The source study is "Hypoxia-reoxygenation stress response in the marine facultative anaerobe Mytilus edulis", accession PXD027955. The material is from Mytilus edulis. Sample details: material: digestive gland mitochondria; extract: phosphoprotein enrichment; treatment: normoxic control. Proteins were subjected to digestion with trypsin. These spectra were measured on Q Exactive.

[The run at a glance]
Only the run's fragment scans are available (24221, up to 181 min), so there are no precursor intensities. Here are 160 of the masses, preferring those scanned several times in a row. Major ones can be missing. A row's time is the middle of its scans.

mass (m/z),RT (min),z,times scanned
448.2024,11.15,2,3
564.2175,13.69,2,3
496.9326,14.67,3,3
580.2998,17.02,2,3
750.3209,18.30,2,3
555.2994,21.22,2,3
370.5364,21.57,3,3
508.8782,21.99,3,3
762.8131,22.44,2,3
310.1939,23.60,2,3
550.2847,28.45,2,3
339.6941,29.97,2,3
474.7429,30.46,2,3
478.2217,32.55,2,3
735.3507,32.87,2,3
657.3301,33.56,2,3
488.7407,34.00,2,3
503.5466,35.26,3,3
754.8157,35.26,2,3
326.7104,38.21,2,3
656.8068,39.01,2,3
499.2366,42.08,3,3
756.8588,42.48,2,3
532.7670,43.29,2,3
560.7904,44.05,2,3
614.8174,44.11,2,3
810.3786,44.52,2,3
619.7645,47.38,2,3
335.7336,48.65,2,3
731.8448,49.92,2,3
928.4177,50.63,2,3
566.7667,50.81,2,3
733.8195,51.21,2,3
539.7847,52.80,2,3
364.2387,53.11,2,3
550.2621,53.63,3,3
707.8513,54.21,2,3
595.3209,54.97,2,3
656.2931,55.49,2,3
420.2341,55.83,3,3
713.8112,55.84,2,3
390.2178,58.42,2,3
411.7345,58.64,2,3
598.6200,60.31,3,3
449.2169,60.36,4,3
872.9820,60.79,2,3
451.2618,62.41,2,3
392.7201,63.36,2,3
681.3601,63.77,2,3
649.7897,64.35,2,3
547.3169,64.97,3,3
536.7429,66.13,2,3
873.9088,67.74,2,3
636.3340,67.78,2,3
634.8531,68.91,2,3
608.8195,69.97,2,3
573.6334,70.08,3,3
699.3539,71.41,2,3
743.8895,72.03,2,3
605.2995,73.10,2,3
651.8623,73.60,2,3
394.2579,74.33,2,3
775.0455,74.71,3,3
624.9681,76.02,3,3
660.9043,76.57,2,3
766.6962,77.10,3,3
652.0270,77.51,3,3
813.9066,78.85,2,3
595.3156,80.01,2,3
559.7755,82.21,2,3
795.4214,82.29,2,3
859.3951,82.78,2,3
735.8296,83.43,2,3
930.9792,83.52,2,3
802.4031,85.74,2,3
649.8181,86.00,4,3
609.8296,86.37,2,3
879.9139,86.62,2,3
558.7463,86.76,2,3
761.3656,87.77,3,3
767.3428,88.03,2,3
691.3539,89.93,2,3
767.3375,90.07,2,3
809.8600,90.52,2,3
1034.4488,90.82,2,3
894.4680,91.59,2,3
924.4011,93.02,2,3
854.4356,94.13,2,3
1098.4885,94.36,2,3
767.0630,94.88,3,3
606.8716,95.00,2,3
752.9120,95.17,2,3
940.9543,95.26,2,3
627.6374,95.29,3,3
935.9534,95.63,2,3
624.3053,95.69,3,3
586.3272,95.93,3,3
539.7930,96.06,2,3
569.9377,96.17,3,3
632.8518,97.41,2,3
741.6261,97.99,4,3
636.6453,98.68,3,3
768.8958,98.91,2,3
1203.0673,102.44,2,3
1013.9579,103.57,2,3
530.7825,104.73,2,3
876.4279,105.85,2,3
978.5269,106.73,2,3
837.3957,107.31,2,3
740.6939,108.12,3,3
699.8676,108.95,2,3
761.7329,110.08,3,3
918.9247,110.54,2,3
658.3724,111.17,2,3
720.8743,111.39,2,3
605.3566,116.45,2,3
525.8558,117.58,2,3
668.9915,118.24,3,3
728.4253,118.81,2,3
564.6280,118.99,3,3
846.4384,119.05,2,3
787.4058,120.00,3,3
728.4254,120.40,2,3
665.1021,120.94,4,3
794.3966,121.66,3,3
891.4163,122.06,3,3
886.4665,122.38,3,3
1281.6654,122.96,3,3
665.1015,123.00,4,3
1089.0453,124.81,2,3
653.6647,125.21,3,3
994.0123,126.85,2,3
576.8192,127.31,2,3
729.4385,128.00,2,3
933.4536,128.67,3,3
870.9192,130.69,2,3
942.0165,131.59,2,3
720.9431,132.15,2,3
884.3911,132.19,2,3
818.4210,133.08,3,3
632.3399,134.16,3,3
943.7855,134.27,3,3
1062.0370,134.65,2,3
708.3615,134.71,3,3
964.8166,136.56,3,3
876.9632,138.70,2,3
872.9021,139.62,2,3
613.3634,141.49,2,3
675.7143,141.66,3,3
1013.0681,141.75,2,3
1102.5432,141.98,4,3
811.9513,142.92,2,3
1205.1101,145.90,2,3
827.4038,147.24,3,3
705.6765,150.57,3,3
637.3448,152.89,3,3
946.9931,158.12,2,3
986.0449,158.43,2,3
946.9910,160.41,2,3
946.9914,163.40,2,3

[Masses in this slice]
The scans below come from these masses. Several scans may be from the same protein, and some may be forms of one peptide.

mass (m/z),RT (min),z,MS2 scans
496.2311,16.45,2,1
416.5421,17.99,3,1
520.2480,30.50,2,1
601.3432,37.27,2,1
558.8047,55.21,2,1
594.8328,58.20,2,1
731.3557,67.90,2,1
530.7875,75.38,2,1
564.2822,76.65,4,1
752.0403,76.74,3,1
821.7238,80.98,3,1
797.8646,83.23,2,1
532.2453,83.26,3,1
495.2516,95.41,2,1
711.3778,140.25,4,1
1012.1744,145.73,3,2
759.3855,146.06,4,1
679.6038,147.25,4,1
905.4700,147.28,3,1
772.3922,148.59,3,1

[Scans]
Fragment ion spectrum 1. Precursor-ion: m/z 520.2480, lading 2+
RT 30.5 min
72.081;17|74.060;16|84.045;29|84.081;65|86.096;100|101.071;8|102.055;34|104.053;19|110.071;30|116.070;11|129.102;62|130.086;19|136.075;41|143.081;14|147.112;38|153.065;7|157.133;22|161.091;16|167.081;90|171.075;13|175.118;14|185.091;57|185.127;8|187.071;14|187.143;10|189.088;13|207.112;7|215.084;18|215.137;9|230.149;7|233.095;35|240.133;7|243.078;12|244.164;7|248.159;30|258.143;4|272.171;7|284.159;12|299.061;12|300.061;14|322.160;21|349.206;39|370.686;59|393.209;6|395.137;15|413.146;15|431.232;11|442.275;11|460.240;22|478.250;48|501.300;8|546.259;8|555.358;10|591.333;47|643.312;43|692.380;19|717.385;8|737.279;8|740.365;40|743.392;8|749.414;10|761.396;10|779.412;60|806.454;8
Assignments:
y1 147.11
y2 248.16
y3 349.21
y4 478.25
y5 591.33
y6 692.38
y7 779.41
y1-H2O 129.10
y1-NH3 130.09
y2-H2O 230.15
y4-H2O 460.24
y7-H2O 761.40
b2-H2O 243.08
a1 102.06
a2 233.10
imm(T) 74.06
imm(E-H2O) 84.05
imm(K-NH3) 84.08
imm(L/I) 86.10
imm(M) 104.05
Best match: EMSTIETTK 90%
Source protein: Major vault protein (MEDL_1285, A0A8S3PP89)

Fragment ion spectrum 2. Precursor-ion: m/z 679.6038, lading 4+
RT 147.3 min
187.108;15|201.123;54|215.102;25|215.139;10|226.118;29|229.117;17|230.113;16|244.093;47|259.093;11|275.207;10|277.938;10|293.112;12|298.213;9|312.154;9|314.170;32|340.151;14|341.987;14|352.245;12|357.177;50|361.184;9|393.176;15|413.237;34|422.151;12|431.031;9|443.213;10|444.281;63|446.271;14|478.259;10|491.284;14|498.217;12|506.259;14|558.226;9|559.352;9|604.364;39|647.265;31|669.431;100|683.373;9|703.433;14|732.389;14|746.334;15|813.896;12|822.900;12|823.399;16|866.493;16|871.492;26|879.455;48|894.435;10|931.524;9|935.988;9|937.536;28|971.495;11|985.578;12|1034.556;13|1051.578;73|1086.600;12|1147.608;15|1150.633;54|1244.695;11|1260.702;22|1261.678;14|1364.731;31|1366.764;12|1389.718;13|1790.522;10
Assignments:
y2 275.21
y4 491.28
y5 604.36
y6 703.43
y7 866.49
y8 937.54
y9 1051.58
y10 1150.63
y12 1364.73
b3 230.11
b4 393.18
b5 506.26
b9 894.44
y3-NH3 2+ 187.11
y9-NH3 1034.56
int PGA 226.12
int VVD 314.17
int VVDV 413.24
int YEE 422.15
int EVVD 443.21
int PGAYEE 647.27
Best match: TGAYLPGAYEEVVDVVNAYVLTDKK at M+1 99%
Source protein: Major vault protein (MEDL_1285, A0A8S3PP89)

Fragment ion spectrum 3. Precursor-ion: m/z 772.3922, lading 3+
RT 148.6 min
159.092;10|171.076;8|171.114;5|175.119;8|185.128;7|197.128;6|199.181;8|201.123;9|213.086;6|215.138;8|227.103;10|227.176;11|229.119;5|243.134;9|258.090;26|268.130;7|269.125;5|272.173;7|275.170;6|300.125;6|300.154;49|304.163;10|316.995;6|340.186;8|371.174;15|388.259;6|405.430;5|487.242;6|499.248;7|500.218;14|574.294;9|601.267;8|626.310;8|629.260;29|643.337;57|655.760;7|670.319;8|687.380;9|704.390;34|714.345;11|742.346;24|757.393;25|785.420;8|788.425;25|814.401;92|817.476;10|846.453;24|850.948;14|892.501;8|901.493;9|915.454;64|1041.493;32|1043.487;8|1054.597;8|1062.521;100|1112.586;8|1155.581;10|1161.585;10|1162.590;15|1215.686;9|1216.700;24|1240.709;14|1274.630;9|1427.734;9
Assignments:
y1 175.12
y2 304.16
y5 643.34
y6 757.39
y7 814.40
y8 915.45
y9 1062.52
y10 1161.59
b2 185.13
b3 300.15
b6 670.32
b9 1041.49
y5-NH3 626.31
int DL-CO 201.12
int LE-CO 215.14
int DL 229.12
int LE 243.13
int PC[Carbamidomethyl] 258.09
int GNP 269.13
int PLE 340.19
int LPC[Carbamidomethyl] 371.17
int PC[Carbamidomethyl]LE 500.22
int PC[Carbamidomethyl]LEE 629.26
int PC[Carbamidomethyl]LEEL 742.35
y10 M+1 1162.59
Best match: LADLPC[Carbamidomethyl]LEELVFTGNPLEER 99%
Source protein: Dynein axonemal light chain 1 (MEDL_41695, A0A8S3TEB5)

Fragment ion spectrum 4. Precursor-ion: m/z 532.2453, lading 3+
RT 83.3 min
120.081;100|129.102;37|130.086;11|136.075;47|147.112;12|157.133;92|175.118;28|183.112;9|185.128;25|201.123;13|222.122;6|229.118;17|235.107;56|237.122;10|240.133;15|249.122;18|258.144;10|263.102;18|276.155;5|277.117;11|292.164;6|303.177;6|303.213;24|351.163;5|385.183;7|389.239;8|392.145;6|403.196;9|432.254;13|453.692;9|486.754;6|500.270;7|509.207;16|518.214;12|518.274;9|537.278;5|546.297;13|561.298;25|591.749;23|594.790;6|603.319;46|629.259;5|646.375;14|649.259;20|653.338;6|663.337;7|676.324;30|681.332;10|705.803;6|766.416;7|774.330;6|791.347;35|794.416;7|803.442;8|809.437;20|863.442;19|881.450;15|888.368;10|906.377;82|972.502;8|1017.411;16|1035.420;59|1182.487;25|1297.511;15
Assignments:
y1 175.12
y2 303.21
y3 432.25
y4 561.30
y5 676.32
y6 791.35
y7 906.38
y7 2+ 453.69
y8 1035.42
y8 2+ 518.21
y9 1182.49
y9 2+ 591.75
y10 1297.51
y10 2+ 649.26
y11 2+ 705.80
b2 185.13
y6-NH3 774.33
y7-H2O 888.37
y8-H2O 1017.41
y8-H2O 2+ 509.21
a2 157.13
int LD-CO 201.12
int LD 229.12
int DF-CO 235.11
int EK-H2O 240.13
int FE-CO 249.12
int EK 258.14
int DF 263.10
int FE 277.12
int DFE 392.15
imm(F) 120.08
Best match: AILDFEDDDEEKR 99%
Source protein: Major vault protein (MEDL_1285, A0A8S3PP89)
Looks chimeric with: QKYENEFDTYYKELEK [z=4] - y1 147.11, y2 276.16, y3 389.24, y5 646.38, y6 809.44, y7 972.50

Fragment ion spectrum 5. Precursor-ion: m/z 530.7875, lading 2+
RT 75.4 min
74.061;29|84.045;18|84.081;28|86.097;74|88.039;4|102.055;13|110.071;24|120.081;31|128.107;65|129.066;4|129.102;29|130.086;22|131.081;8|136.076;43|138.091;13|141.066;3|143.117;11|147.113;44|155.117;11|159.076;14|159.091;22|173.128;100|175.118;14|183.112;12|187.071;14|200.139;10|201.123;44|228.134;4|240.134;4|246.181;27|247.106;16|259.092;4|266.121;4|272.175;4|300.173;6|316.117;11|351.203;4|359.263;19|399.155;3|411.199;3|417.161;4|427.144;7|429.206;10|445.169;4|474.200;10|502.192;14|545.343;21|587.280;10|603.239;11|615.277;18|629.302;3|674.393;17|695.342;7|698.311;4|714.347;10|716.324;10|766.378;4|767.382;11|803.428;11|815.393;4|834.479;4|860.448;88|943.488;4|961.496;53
Assignments:
y1 147.11
y2 246.18
y3 359.26
y4 545.34
y5 674.39
y6 803.43
y7 860.45
y8 961.50
b2 201.12
b7 815.39
y1-H2O 129.10
y1-NH3 130.09
y8-H2O 943.49
b2-H2O 183.11
b3-H2O 240.13
a2 173.13
int TG-CO 131.08
int TG-H2O 141.07
int TG 159.08
int GE 187.07
int EE 259.09
int WL-CO 272.18
int WL 300.17
int TGEE 417.16
int EEW 445.17
int GEEW 502.19
imm(T) 74.06
imm(E-H2O) 84.05
imm(K-NH3) 84.08
imm(L/I) 86.10
imm(E) 102.06
imm(W) 159.09
Best match: VTGEEWLVK 99%
Source protein: Major vault protein (MEDL_1285, A0A8S3PP89)

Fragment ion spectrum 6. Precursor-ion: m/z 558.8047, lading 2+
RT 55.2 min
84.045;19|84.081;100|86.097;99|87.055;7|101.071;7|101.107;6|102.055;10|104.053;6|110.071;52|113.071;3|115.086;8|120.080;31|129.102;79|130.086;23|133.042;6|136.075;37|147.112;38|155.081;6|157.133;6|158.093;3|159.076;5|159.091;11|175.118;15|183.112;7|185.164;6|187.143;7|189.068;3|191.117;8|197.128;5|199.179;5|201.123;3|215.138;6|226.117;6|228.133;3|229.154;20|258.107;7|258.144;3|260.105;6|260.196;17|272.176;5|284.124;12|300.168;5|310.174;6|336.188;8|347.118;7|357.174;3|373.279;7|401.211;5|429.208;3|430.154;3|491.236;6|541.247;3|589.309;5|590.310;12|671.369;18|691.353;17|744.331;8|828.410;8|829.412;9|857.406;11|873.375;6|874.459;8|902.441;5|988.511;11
Assignments:
y1 147.11
y2 260.20
y3 373.28
y7 874.46
y8 988.51
b3 300.17
b4 429.21
b6 744.33
b7 857.41
y1-H2O 129.10
y1-NH3 130.09
y5-NH3 671.37
y5-NH3 2+ 336.19
b2-NH3 226.12
a1 101.11
a3 272.18
a4 401.21
a7 829.41
int NGEE 430.15
imm(E-H2O) 84.05
imm(K-NH3) 84.08
imm(L/I) 86.10
imm(N) 87.06
imm(E) 102.06
imm(W) 159.09
Best match: KNGEEWLIK 99%
Source protein: Major vault protein (MEDL_1285, A0A8S3PP89)

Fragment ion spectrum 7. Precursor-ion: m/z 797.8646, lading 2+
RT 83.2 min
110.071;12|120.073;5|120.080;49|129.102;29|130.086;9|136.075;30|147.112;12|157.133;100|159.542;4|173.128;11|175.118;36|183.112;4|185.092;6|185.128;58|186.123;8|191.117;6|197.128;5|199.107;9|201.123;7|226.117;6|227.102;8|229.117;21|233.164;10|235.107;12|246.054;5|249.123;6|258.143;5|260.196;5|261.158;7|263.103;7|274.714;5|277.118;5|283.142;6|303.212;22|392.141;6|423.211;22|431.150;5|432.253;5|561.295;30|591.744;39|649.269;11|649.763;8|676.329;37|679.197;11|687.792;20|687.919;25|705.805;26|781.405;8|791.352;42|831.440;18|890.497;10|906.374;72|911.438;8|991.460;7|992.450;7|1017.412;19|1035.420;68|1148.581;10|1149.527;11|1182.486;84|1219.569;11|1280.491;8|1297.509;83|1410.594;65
Same neutral mass as scan 4, at another charge and at about the same time. The peaks in common include scan 4's y6, y7, y8, y9, y9 2+, y10, y10 2+ and y11 2+.
Assignments:
y1 175.12
y2 303.21
y3 432.25
y4 561.30
y5 676.33
y6 791.35
y7 906.37
y8 1035.42
y9 1182.49
y9 2+ 591.74
y10 1297.51
y10 2+ 649.27
y11 1410.59
y11 2+ 705.81
b2 185.13
y8-H2O 1017.41
y10-NH3 1280.49
a2 157.13
int LD-CO 201.12
int LD 229.12
int DF-CO 235.11
int FE-CO 249.12
int EK 258.14
int DF 263.10
int FE 277.12
int DFE 392.14
imm(F) 120.08
Best match: AILDFEDDDEEKR 99%
Source protein: Major vault protein (MEDL_1285, A0A8S3PP89)

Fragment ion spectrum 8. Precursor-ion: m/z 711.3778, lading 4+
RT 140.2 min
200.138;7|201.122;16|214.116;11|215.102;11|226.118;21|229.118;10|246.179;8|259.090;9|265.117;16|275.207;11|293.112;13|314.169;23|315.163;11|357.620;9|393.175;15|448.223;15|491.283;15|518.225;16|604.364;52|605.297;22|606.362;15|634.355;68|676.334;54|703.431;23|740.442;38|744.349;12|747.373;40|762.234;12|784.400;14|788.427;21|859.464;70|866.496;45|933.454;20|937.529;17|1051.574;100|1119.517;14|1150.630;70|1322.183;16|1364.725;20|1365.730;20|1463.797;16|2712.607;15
Assignments:
y2 275.21
y4 491.28
y5 604.36
y6 703.43
y7 866.50
y8 937.53
y9 1051.57
y10 1150.63
y12 1364.73
y13 1463.80
b6 634.36
b8 788.43
b9 859.46
a6 606.36
int EV-CO 201.12
int VN 214.12
int VD 215.10
int PGA 226.12
int EV 229.12
int EE 259.09
int YE-CO 265.12
int YE 293.11
int VVD 314.17
int TGAY 393.18
int PGAYE 518.23
y12 M+1 1365.73
Best match: KTGAYLPGAYEEVVDVVNAYVLTDKK 99%
Source protein: Major vault protein (MEDL_1285, A0A8S3PP89)

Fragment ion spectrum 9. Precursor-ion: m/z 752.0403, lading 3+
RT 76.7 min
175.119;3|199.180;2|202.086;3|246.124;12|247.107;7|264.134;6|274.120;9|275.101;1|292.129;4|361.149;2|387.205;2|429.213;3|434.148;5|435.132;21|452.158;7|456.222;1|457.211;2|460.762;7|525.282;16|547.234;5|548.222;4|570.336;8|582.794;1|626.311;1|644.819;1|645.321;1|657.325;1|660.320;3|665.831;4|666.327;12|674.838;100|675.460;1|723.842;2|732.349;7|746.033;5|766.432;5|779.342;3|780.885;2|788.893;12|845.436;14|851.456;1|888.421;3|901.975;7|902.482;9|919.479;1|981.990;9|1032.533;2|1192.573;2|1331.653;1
Assignments:
y1 175.12
y5 570.34
y8 2+ 460.76
y9 2+ 525.28
y10 2+ 582.79
y11 2+ 626.31
y12 2+ 674.84
y13 2+ 732.35
y14 2+ 788.89
y15 2+ 845.44
y16 2+ 901.98
y17 2+ 981.99
b2 292.13
b3 452.16
y7-NH3 766.43
y9-NH3 1032.53
y12-NH3 1331.65
y12-H2O 2+ 665.83
y12-NH3 2+ 666.33
y13-NH3 2+ 723.84
b2-H2O 274.12
b2-NH3 275.10
b3-H2O 434.15
b3-NH3 435.13
b4-H2O 547.23
b5-H2O 660.32
b7-H2O 888.42
a2 264.13
p-H2O 3+ 746.03
int C[Carbamidomethyl]II 387.21
y16 2+ M+1 902.48
Best match: QYC[Carbamidomethyl]IILDPSDEHGRPQLGR 99%
Source protein: Major vault protein (MEDL_1285, A0A8S3PP89)

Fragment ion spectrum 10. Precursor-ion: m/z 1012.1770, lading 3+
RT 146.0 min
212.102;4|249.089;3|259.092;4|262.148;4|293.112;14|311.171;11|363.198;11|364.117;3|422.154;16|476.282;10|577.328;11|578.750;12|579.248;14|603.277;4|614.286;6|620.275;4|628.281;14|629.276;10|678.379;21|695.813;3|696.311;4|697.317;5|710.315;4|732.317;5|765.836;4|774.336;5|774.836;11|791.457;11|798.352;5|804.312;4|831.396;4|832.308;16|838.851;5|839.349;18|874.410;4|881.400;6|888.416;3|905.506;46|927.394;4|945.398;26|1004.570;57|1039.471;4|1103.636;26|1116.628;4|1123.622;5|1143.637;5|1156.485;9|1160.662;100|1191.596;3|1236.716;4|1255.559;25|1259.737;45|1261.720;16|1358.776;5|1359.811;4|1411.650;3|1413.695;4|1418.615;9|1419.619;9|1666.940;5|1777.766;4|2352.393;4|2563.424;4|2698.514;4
Assignments:
y2 262.15
y3 363.20
y4 476.28
y5 577.33
y6 678.38
y7 791.46
y8 905.51
y9 1004.57
y10 1103.64
y11 1160.66
y12 1259.74
y13 1358.78
b2 249.09
b3 364.12
b7 832.31
b8 945.40
b10 1156.49
b10 2+ 578.75
b11 1255.56
b11 2+ 628.28
b12 1418.62
b13 2+ 774.34
b14 2+ 838.85
y11-NH3 1143.64
b8-CH4SO 881.40
b8-H2O 927.39
a7 804.31
int PN 212.10
int EE 259.09
int YE 293.11
int PNV 311.17
int YEE 422.15
int PNVYE 603.28
int PNVYEE 732.32
b10 2+ M+1 579.25
b12 M+1 1419.62
Best match: M[Oxidation]TDTETHIPNVYEEVVGVVNITTLTSR 99%
Source protein: Major vault protein (MEDL_1285, A0A8S3PP89)

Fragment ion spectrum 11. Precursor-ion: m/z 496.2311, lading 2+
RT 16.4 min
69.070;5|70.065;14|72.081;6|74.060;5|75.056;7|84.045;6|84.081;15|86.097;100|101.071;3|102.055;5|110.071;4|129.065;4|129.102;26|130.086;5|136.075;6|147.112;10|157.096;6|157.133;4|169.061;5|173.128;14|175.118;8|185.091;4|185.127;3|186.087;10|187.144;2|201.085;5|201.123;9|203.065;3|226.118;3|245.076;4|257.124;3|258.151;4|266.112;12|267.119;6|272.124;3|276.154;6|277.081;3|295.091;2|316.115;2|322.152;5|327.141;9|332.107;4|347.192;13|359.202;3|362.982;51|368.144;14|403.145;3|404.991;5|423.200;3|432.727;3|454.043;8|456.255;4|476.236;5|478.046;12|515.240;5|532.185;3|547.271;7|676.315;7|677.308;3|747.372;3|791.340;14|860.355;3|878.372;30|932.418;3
Assignments:
y1 147.11
y2 276.15
y3 347.19
y4 476.24
y5 547.27
y6 676.32
y7 791.34
y8 878.37
b2 201.12
y1-H2O 129.10
y1-NH3 130.09
y8-H2O 860.36
a2 173.13
int AEA 272.12
int DEA 316.12
int SDE 332.11
int SDEA 403.15
imm(E-H2O) 84.05
imm(K-NH3) 84.08
imm(L/I) 86.10
imm(E) 102.06
Best match: ISDEAEAEK 99%
Source protein: Major vault protein (MEDL_1285, A0A8S3PP89)

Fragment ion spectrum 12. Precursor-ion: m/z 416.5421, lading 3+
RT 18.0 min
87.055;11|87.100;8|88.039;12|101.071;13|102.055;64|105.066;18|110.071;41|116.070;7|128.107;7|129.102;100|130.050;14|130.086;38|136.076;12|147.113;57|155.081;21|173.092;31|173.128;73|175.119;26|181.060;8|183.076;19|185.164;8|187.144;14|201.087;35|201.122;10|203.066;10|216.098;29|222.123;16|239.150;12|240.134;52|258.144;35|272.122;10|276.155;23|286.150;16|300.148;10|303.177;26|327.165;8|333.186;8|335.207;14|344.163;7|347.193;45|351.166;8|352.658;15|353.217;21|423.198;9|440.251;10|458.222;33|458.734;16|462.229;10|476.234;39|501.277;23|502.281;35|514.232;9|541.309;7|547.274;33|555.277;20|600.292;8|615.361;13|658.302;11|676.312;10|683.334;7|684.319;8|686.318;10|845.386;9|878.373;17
Compared with scan 11, the neutral mass is about 256.16 Da heavier. Shared peaks include scan 11's y1, y2, y3, y4, y5, y6 and y8.
Assignments:
y1 147.11
y2 276.16
y3 347.19
y4 476.23
y5 547.27
y6 676.31
y8 878.37
y1-H2O 129.10
y1-NH3 130.09
y2-H2O 258.14
y4-H2O 458.22
y6-H2O 658.30
b2-H2O 239.15
b2-NH3 240.13
b3-NH3 353.22
b4-NH3 440.25
b5-NH3 555.28
b6-H2O 683.33
b6-NH3 684.32
a1 101.07
int AEA 272.12
imm(D) 88.04
imm(E) 102.06
Best match: QKISDEAEAEK 99%
Source protein: Major vault protein (MEDL_1285, A0A8S3PP89)

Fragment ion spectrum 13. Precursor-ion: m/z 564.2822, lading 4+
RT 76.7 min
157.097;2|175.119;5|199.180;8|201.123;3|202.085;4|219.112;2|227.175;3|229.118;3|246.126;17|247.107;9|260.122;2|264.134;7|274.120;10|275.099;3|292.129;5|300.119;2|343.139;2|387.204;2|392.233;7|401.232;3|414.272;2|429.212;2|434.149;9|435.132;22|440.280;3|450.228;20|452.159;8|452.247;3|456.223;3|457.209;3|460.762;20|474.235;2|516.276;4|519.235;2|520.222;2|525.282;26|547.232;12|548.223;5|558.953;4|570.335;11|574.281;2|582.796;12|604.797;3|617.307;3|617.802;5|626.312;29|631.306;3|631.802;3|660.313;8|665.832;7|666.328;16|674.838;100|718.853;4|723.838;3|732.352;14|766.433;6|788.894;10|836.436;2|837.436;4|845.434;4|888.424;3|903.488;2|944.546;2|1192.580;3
Same neutral mass as scan 9, at another charge and at about the same time. Shared peaks include scan 9's y8 2+, y9 2+, y10 2+, y11 2+, y12 2+, y13 2+, y14 2+ and y15 2+.
Assignments:
y1 175.12
y5 570.34
y7 2+ 392.23
y8 2+ 460.76
y9 2+ 525.28
y10 2+ 582.80
y11 2+ 626.31
y12 2+ 674.84
y12 3+ 450.23
y13 2+ 732.35
y14 2+ 788.89
y15 2+ 845.43
b2 292.13
b3 452.16
y7-NH3 766.43
y8-NH3 903.49
y8-NH3 2+ 452.25
y9-H2O 2+ 516.28
y10-NH3 2+ 574.28
y11-H2O 2+ 617.31
y11-NH3 2+ 617.80
y12-H2O 2+ 665.83
y12-NH3 2+ 666.33
y13-NH3 2+ 723.84
y15-H2O 2+ 836.44
b2-H2O 274.12
b2-NH3 275.10
b3-H2O 434.15
b3-NH3 435.13
b4-H2O 547.23
b5-H2O 660.31
b7-H2O 888.42
a2 264.13
int II-CO 199.18
int LD-CO 201.12
int II 227.18
int LD 229.12
int DPS 300.12
int C[Carbamidomethyl]II 387.20
Best match: QYC[Carbamidomethyl]IILDPSDEHGRPQLGR 99%
Source protein: Major vault protein (MEDL_1285, A0A8S3PP89)

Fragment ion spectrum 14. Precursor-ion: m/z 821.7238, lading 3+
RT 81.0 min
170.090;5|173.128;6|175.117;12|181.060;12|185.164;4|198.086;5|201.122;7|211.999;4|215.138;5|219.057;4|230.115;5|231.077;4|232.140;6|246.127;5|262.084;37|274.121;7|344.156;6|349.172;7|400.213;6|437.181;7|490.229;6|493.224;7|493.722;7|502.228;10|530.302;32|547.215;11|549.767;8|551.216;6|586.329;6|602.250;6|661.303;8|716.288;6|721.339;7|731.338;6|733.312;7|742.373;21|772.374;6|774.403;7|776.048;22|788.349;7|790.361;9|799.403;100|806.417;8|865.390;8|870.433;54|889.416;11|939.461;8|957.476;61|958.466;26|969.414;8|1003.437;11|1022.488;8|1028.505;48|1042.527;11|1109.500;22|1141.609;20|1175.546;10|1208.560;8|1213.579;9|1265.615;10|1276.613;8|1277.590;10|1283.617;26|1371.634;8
Assignments:
y1 175.12
y4 530.30
y6 742.37
y7 799.40
y7 2+ 400.21
y8 870.43
y9 957.48
y10 1028.51
y11 1175.55
y12 1276.61
b2 262.08
b5 547.22
b8 788.35
b10 1003.44
y9-H2O 939.46
y15-H2O 2+ 772.37
b2-CH4SO 198.09
int TL 215.14
int GANT 344.16
Best match: NM[Oxidation]VDAIGANTLATM[Oxidation]ASAGPDQQVR 99%
Source protein: Major vault protein (MEDL_1285, A0A8S3PP89)

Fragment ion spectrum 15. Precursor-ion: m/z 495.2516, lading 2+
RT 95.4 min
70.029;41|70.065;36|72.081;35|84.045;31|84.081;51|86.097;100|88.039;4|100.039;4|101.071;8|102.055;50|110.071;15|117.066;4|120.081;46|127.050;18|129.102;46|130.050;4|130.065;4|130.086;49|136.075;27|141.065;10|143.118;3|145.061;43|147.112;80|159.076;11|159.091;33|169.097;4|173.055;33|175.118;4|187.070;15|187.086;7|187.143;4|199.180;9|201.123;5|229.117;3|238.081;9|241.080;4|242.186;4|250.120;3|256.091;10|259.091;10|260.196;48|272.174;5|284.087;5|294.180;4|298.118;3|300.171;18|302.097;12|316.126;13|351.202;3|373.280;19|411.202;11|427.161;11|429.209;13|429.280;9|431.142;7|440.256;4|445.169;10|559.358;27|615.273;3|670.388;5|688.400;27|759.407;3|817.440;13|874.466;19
Compared with scan 6, the neutral mass is about 127.11 Da lighter. The peaks in common include that scan's y1, y2, y3 and y7. Moved by the same mass: scan 6's b3 to 173.06 (b2 here), b4 to 302.10 (b3 here).
Assignments:
y1 147.11
y2 260.20
y3 373.28
y4 559.36
y5 688.40
y6 817.44
y7 874.47
b2 173.06
b3 302.10
b4 431.14
y1-H2O 129.10
y1-NH3 130.09
y2-H2O 242.19
y5-H2O 670.39
b3-H2O 284.09
a1 88.04
a2 145.06
int GE-CO 159.08
int GE 187.07
int EE-H2O 241.08
int EE 259.09
int WL-CO 272.17
int EW-H2O 298.12
int WL 300.17
int EW 316.13
int EWL-H2O 411.20
int EEW-H2O 427.16
int EWL 429.21
int EEW 445.17
imm(E-H2O) 84.05
imm(K-NH3) 84.08
imm(L/I) 86.10
imm(E) 102.06
imm(W) 159.09
Best match: N[Deamidated]GEEWLIK 99%
Source protein: Major vault protein (MEDL_1285, A0A8S3PP89)

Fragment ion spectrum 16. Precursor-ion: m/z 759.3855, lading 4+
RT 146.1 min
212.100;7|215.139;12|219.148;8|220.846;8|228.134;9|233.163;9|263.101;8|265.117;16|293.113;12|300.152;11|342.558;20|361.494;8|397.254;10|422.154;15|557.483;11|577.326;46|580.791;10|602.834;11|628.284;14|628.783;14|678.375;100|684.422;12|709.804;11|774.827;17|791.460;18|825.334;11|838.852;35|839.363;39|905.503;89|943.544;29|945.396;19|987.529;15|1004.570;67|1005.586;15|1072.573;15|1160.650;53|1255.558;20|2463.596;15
Same neutral mass as scan 10, in a different charge state and at about the same time. The peaks in common include that scan's b11 2+, b14 2+, y5, y6, y7, y8, y9 and y11.
Assignments:
y5 577.33
y6 678.38
y7 791.46
y8 905.50
y9 1004.57
y11 1160.65
b8 945.40
b11 1255.56
b11 2+ 628.28
b14 2+ 838.85
int IT 215.14
int NI 228.13
int YE-CO 265.12
int YE 293.11
int YEE 422.15
b11 2+ M+1 628.78
Best match: M[Oxidation]TDTETHIPNVYEEVVGVVNITTLTSR 90%
Source protein: Major vault protein (MEDL_1285, A0A8S3PP89)

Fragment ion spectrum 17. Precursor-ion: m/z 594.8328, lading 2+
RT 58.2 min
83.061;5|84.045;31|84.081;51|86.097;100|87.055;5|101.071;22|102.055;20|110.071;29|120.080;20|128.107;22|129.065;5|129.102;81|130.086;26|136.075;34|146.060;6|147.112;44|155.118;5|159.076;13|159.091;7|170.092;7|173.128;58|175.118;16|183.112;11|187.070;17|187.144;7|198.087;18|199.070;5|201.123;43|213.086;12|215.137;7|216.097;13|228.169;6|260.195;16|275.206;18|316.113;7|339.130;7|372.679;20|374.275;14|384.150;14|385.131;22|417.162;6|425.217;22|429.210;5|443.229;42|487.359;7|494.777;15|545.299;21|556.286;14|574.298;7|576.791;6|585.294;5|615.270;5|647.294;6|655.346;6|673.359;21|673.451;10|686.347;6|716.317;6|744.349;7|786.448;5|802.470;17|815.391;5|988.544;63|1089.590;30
Compared with scan 5, the neutral mass is about 128.09 Da heavier. Recurring here: scan 5's b2, b7 and y1. Moved by the same mass: that scan's y2 to 374.28 (y3 here), y3 to 487.36 (y4 here), y7 to 988.54 (y8 here), y8 to 1089.59 (y9 here).
Assignments:
y1 147.11
y2 275.21
y3 374.28
y4 487.36
y8 988.54
y8 2+ 494.78
y9 1089.59
y9 2+ 545.30
b2 201.12
b7 815.39
y1-H2O 129.10
y1-NH3 130.09
b2-H2O 183.11
a2 173.13
int TG 159.08
int GE 187.07
int VK 228.17
int GEE 316.11
int TGEE 417.16
int EWL 429.21
imm(E-H2O) 84.05
imm(K-NH3) 84.08
imm(L/I) 86.10
imm(E) 102.06
imm(W) 159.09
Best match: VTGEEWLVKK 99%
Source protein: Major vault protein (MEDL_1285, A0A8S3PP89)

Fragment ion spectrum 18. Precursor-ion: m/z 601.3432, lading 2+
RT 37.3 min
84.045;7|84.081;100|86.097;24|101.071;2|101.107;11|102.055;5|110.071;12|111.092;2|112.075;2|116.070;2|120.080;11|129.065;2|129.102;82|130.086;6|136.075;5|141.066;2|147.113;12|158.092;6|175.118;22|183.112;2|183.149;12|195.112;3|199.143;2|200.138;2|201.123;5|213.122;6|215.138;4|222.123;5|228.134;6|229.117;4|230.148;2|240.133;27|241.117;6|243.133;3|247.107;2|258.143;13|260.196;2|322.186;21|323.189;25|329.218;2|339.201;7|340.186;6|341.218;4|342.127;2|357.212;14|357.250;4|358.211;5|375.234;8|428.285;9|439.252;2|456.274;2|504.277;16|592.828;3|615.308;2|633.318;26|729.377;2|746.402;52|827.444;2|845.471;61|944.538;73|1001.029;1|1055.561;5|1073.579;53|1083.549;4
Assignments:
y1 175.12
y3 375.23
y4 504.28
y5 633.32
y6 746.40
y7 845.47
y8 944.54
y9 1073.58
b2 258.14
b3 357.21
b7 827.44
y1-NH3 158.09
y3-NH3 358.21
y5-H2O 615.31
y6-NH3 729.38
y9-H2O 1055.56
b2-H2O 240.13
b2-NH3 241.12
b3-H2O 339.20
b3-NH3 340.19
b4-NH3 439.25
a1 101.11
a2 230.15
a3 329.22
p-NH3 2+ 592.83
int TV-H2O 183.11
int VV 199.14
int TV 201.12
int IE-CO 215.14
int EV 229.12
int IE 243.13
imm(E-H2O) 84.05
imm(K-NH3) 84.08
imm(L/I) 86.10
imm(E) 102.06
Best match: KEVVIEETVR 99%
Source protein: Major vault protein (MEDL_1285, A0A8S3PP89)

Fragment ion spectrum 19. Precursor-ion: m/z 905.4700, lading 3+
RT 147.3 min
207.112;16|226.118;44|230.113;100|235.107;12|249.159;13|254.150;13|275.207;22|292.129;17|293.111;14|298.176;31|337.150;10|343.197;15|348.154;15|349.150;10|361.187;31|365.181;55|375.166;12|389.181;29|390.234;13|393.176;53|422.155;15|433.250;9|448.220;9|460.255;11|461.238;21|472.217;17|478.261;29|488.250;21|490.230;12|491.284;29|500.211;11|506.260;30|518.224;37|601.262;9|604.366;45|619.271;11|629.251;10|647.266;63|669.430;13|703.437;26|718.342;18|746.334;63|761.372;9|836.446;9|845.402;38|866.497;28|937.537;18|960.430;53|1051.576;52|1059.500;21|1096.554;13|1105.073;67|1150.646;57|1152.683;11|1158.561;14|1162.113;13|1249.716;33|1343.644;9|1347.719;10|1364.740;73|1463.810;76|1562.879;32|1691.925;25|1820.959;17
Compared with scan 8, this peptide measures about 128.09 Da lighter. Shared peaks include scan 8's y5, y6, y7, y8, y9, y10, y12 and y13. Moved by the same mass: scan 8's b6 to 506.26 (b5 here).
Assignments:
y2 275.21
y3 390.23
y4 491.28
y5 604.37
y6 703.44
y7 866.50
y8 937.54
y9 1051.58
y10 1150.65
y11 1249.72
y12 1364.74
y13 1463.81
y14 1562.88
y15 1691.93
y16 1820.96
y20 2+ 1105.07
b3 230.11
b4 393.18
b5 506.26
y12-NH3 1347.72
y20-NH3 2+ 1096.55
b4-H2O 375.17
b5-H2O 488.25
a4 365.18
int AY-CO 207.11
int PGA 226.12
int AY 235.11
int GAY 292.13
int YE 293.11
int NAY 349.15
int PGAY 389.18
int YEE 422.16
int VNAY 448.22
int PGAYE 518.22
int PGAYEE 647.27
Best match: TGAYLPGAYEEVVDVVNAYVLTDKK 99%
Source protein: Major vault protein (MEDL_1285, A0A8S3PP89)

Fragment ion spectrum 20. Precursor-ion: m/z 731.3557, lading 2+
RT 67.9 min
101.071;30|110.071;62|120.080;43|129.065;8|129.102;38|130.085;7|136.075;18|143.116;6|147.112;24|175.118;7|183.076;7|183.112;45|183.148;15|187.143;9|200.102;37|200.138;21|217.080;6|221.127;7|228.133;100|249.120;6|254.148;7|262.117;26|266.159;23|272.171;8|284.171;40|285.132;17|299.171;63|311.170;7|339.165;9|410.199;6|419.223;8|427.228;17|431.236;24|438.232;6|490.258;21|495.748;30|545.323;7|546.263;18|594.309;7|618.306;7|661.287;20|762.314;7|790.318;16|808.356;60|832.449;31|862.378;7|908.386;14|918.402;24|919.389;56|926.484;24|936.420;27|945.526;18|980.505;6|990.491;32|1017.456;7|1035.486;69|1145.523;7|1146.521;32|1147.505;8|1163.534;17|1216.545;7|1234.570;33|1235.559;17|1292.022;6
Assignments:
y1 147.11
y2 284.17
y3 431.24
y4 546.26
y5 661.29
y6 808.36
y7 936.42
y8 1035.49
y9 1163.53
y10 1234.57
b2 129.07
b3 228.13
b4 299.17
b5 427.23
y1-H2O 129.10
y1-NH3 130.09
y2-H2O 266.16
y7-H2O 918.40
y7-NH3 919.39
y8-H2O 1017.46
y9-H2O 1145.52
y9-NH3 1146.52
b5-NH3 410.20
a2 101.07
a3 200.14
int AQ 200.10
int FH 285.13
imm(H) 110.07
imm(F) 120.08
Best match: GAVAQVQFDDFHK 99%
Source protein: Major vault protein (MEDL_1285, A0A8S3PP89)

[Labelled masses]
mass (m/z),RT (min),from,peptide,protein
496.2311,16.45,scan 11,ISDEAEAEK,Major vault protein (A0A8S3PP89)
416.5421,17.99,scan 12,QKISDEAEAEK,Major vault protein (A0A8S3PP89)
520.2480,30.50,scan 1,EMSTIETTK,Major vault protein (A0A8S3PP89)
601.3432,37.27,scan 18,KEVVIEETVR,Major vault protein (A0A8S3PP89)
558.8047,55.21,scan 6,KNGEEWLIK,Major vault protein (A0A8S3PP89)
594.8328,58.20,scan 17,VTGEEWLVKK,Major vault protein (A0A8S3PP89)
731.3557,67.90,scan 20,GAVAQVQFDDFHK,Major vault protein (A0A8S3PP89)
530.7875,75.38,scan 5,VTGEEWLVK,Major vault protein (A0A8S3PP89)
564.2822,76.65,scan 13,QYC[Carbamidomethyl]IILDPSDEHGRPQLGR,Major vault protein (A0A8S3PP89)
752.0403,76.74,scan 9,QYC[Carbamidomethyl]IILDPSDEHGRPQLGR,Major vault protein (A0A8S3PP89)
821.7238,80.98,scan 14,NM[Oxidation]VDAIGANTLATM[Oxidation]ASAGPDQQVR,Major vault protein (A0A8S3PP89)
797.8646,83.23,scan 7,AILDFEDDDEEKR,Major vault protein (A0A8S3PP89)
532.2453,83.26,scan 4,AILDFEDDDEEKR,Major vault protein (A0A8S3PP89)
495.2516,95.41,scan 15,N[Deamidated]GEEWLIK,Major vault protein (A0A8S3PP89)
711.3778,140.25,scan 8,KTGAYLPGAYEEVVDVVNAYVLTDKK,Major vault protein (A0A8S3PP89)
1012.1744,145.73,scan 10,M[Oxidation]TDTETHIPNVYEEVVGVVNITTLTSR,Major vault protein (A0A8S3PP89)
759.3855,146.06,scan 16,M[Oxidation]TDTETHIPNVYEEVVGVVNITTLTSR,Major vault protein (A0A8S3PP89)
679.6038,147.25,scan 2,TGAYLPGAYEEVVDVVNAYVLTDKK at M+1,Major vault protein (A0A8S3PP89)
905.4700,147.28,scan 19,TGAYLPGAYEEVVDVVNAYVLTDKK,Major vault protein (A0A8S3PP89)
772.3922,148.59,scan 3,LADLPC[Carbamidomethyl]LEELVFTGNPLEER,Dynein axonemal light chain 1 (A0A8S3TEB5)

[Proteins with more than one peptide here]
- Scans 1, 2, 4, 5, 6, 7, 8, 9, 10, 11, 12, 13, 14, 15, 16, 17, 18, 19 and 20: 15 peptides of Major vault protein (MEDL_1285, A0A8S3PP89). These scans cover residues 153-165, 183-192, 219-253, 272-326, 578-590, 678-688, 773-781 and 784-807 of its 854 residues.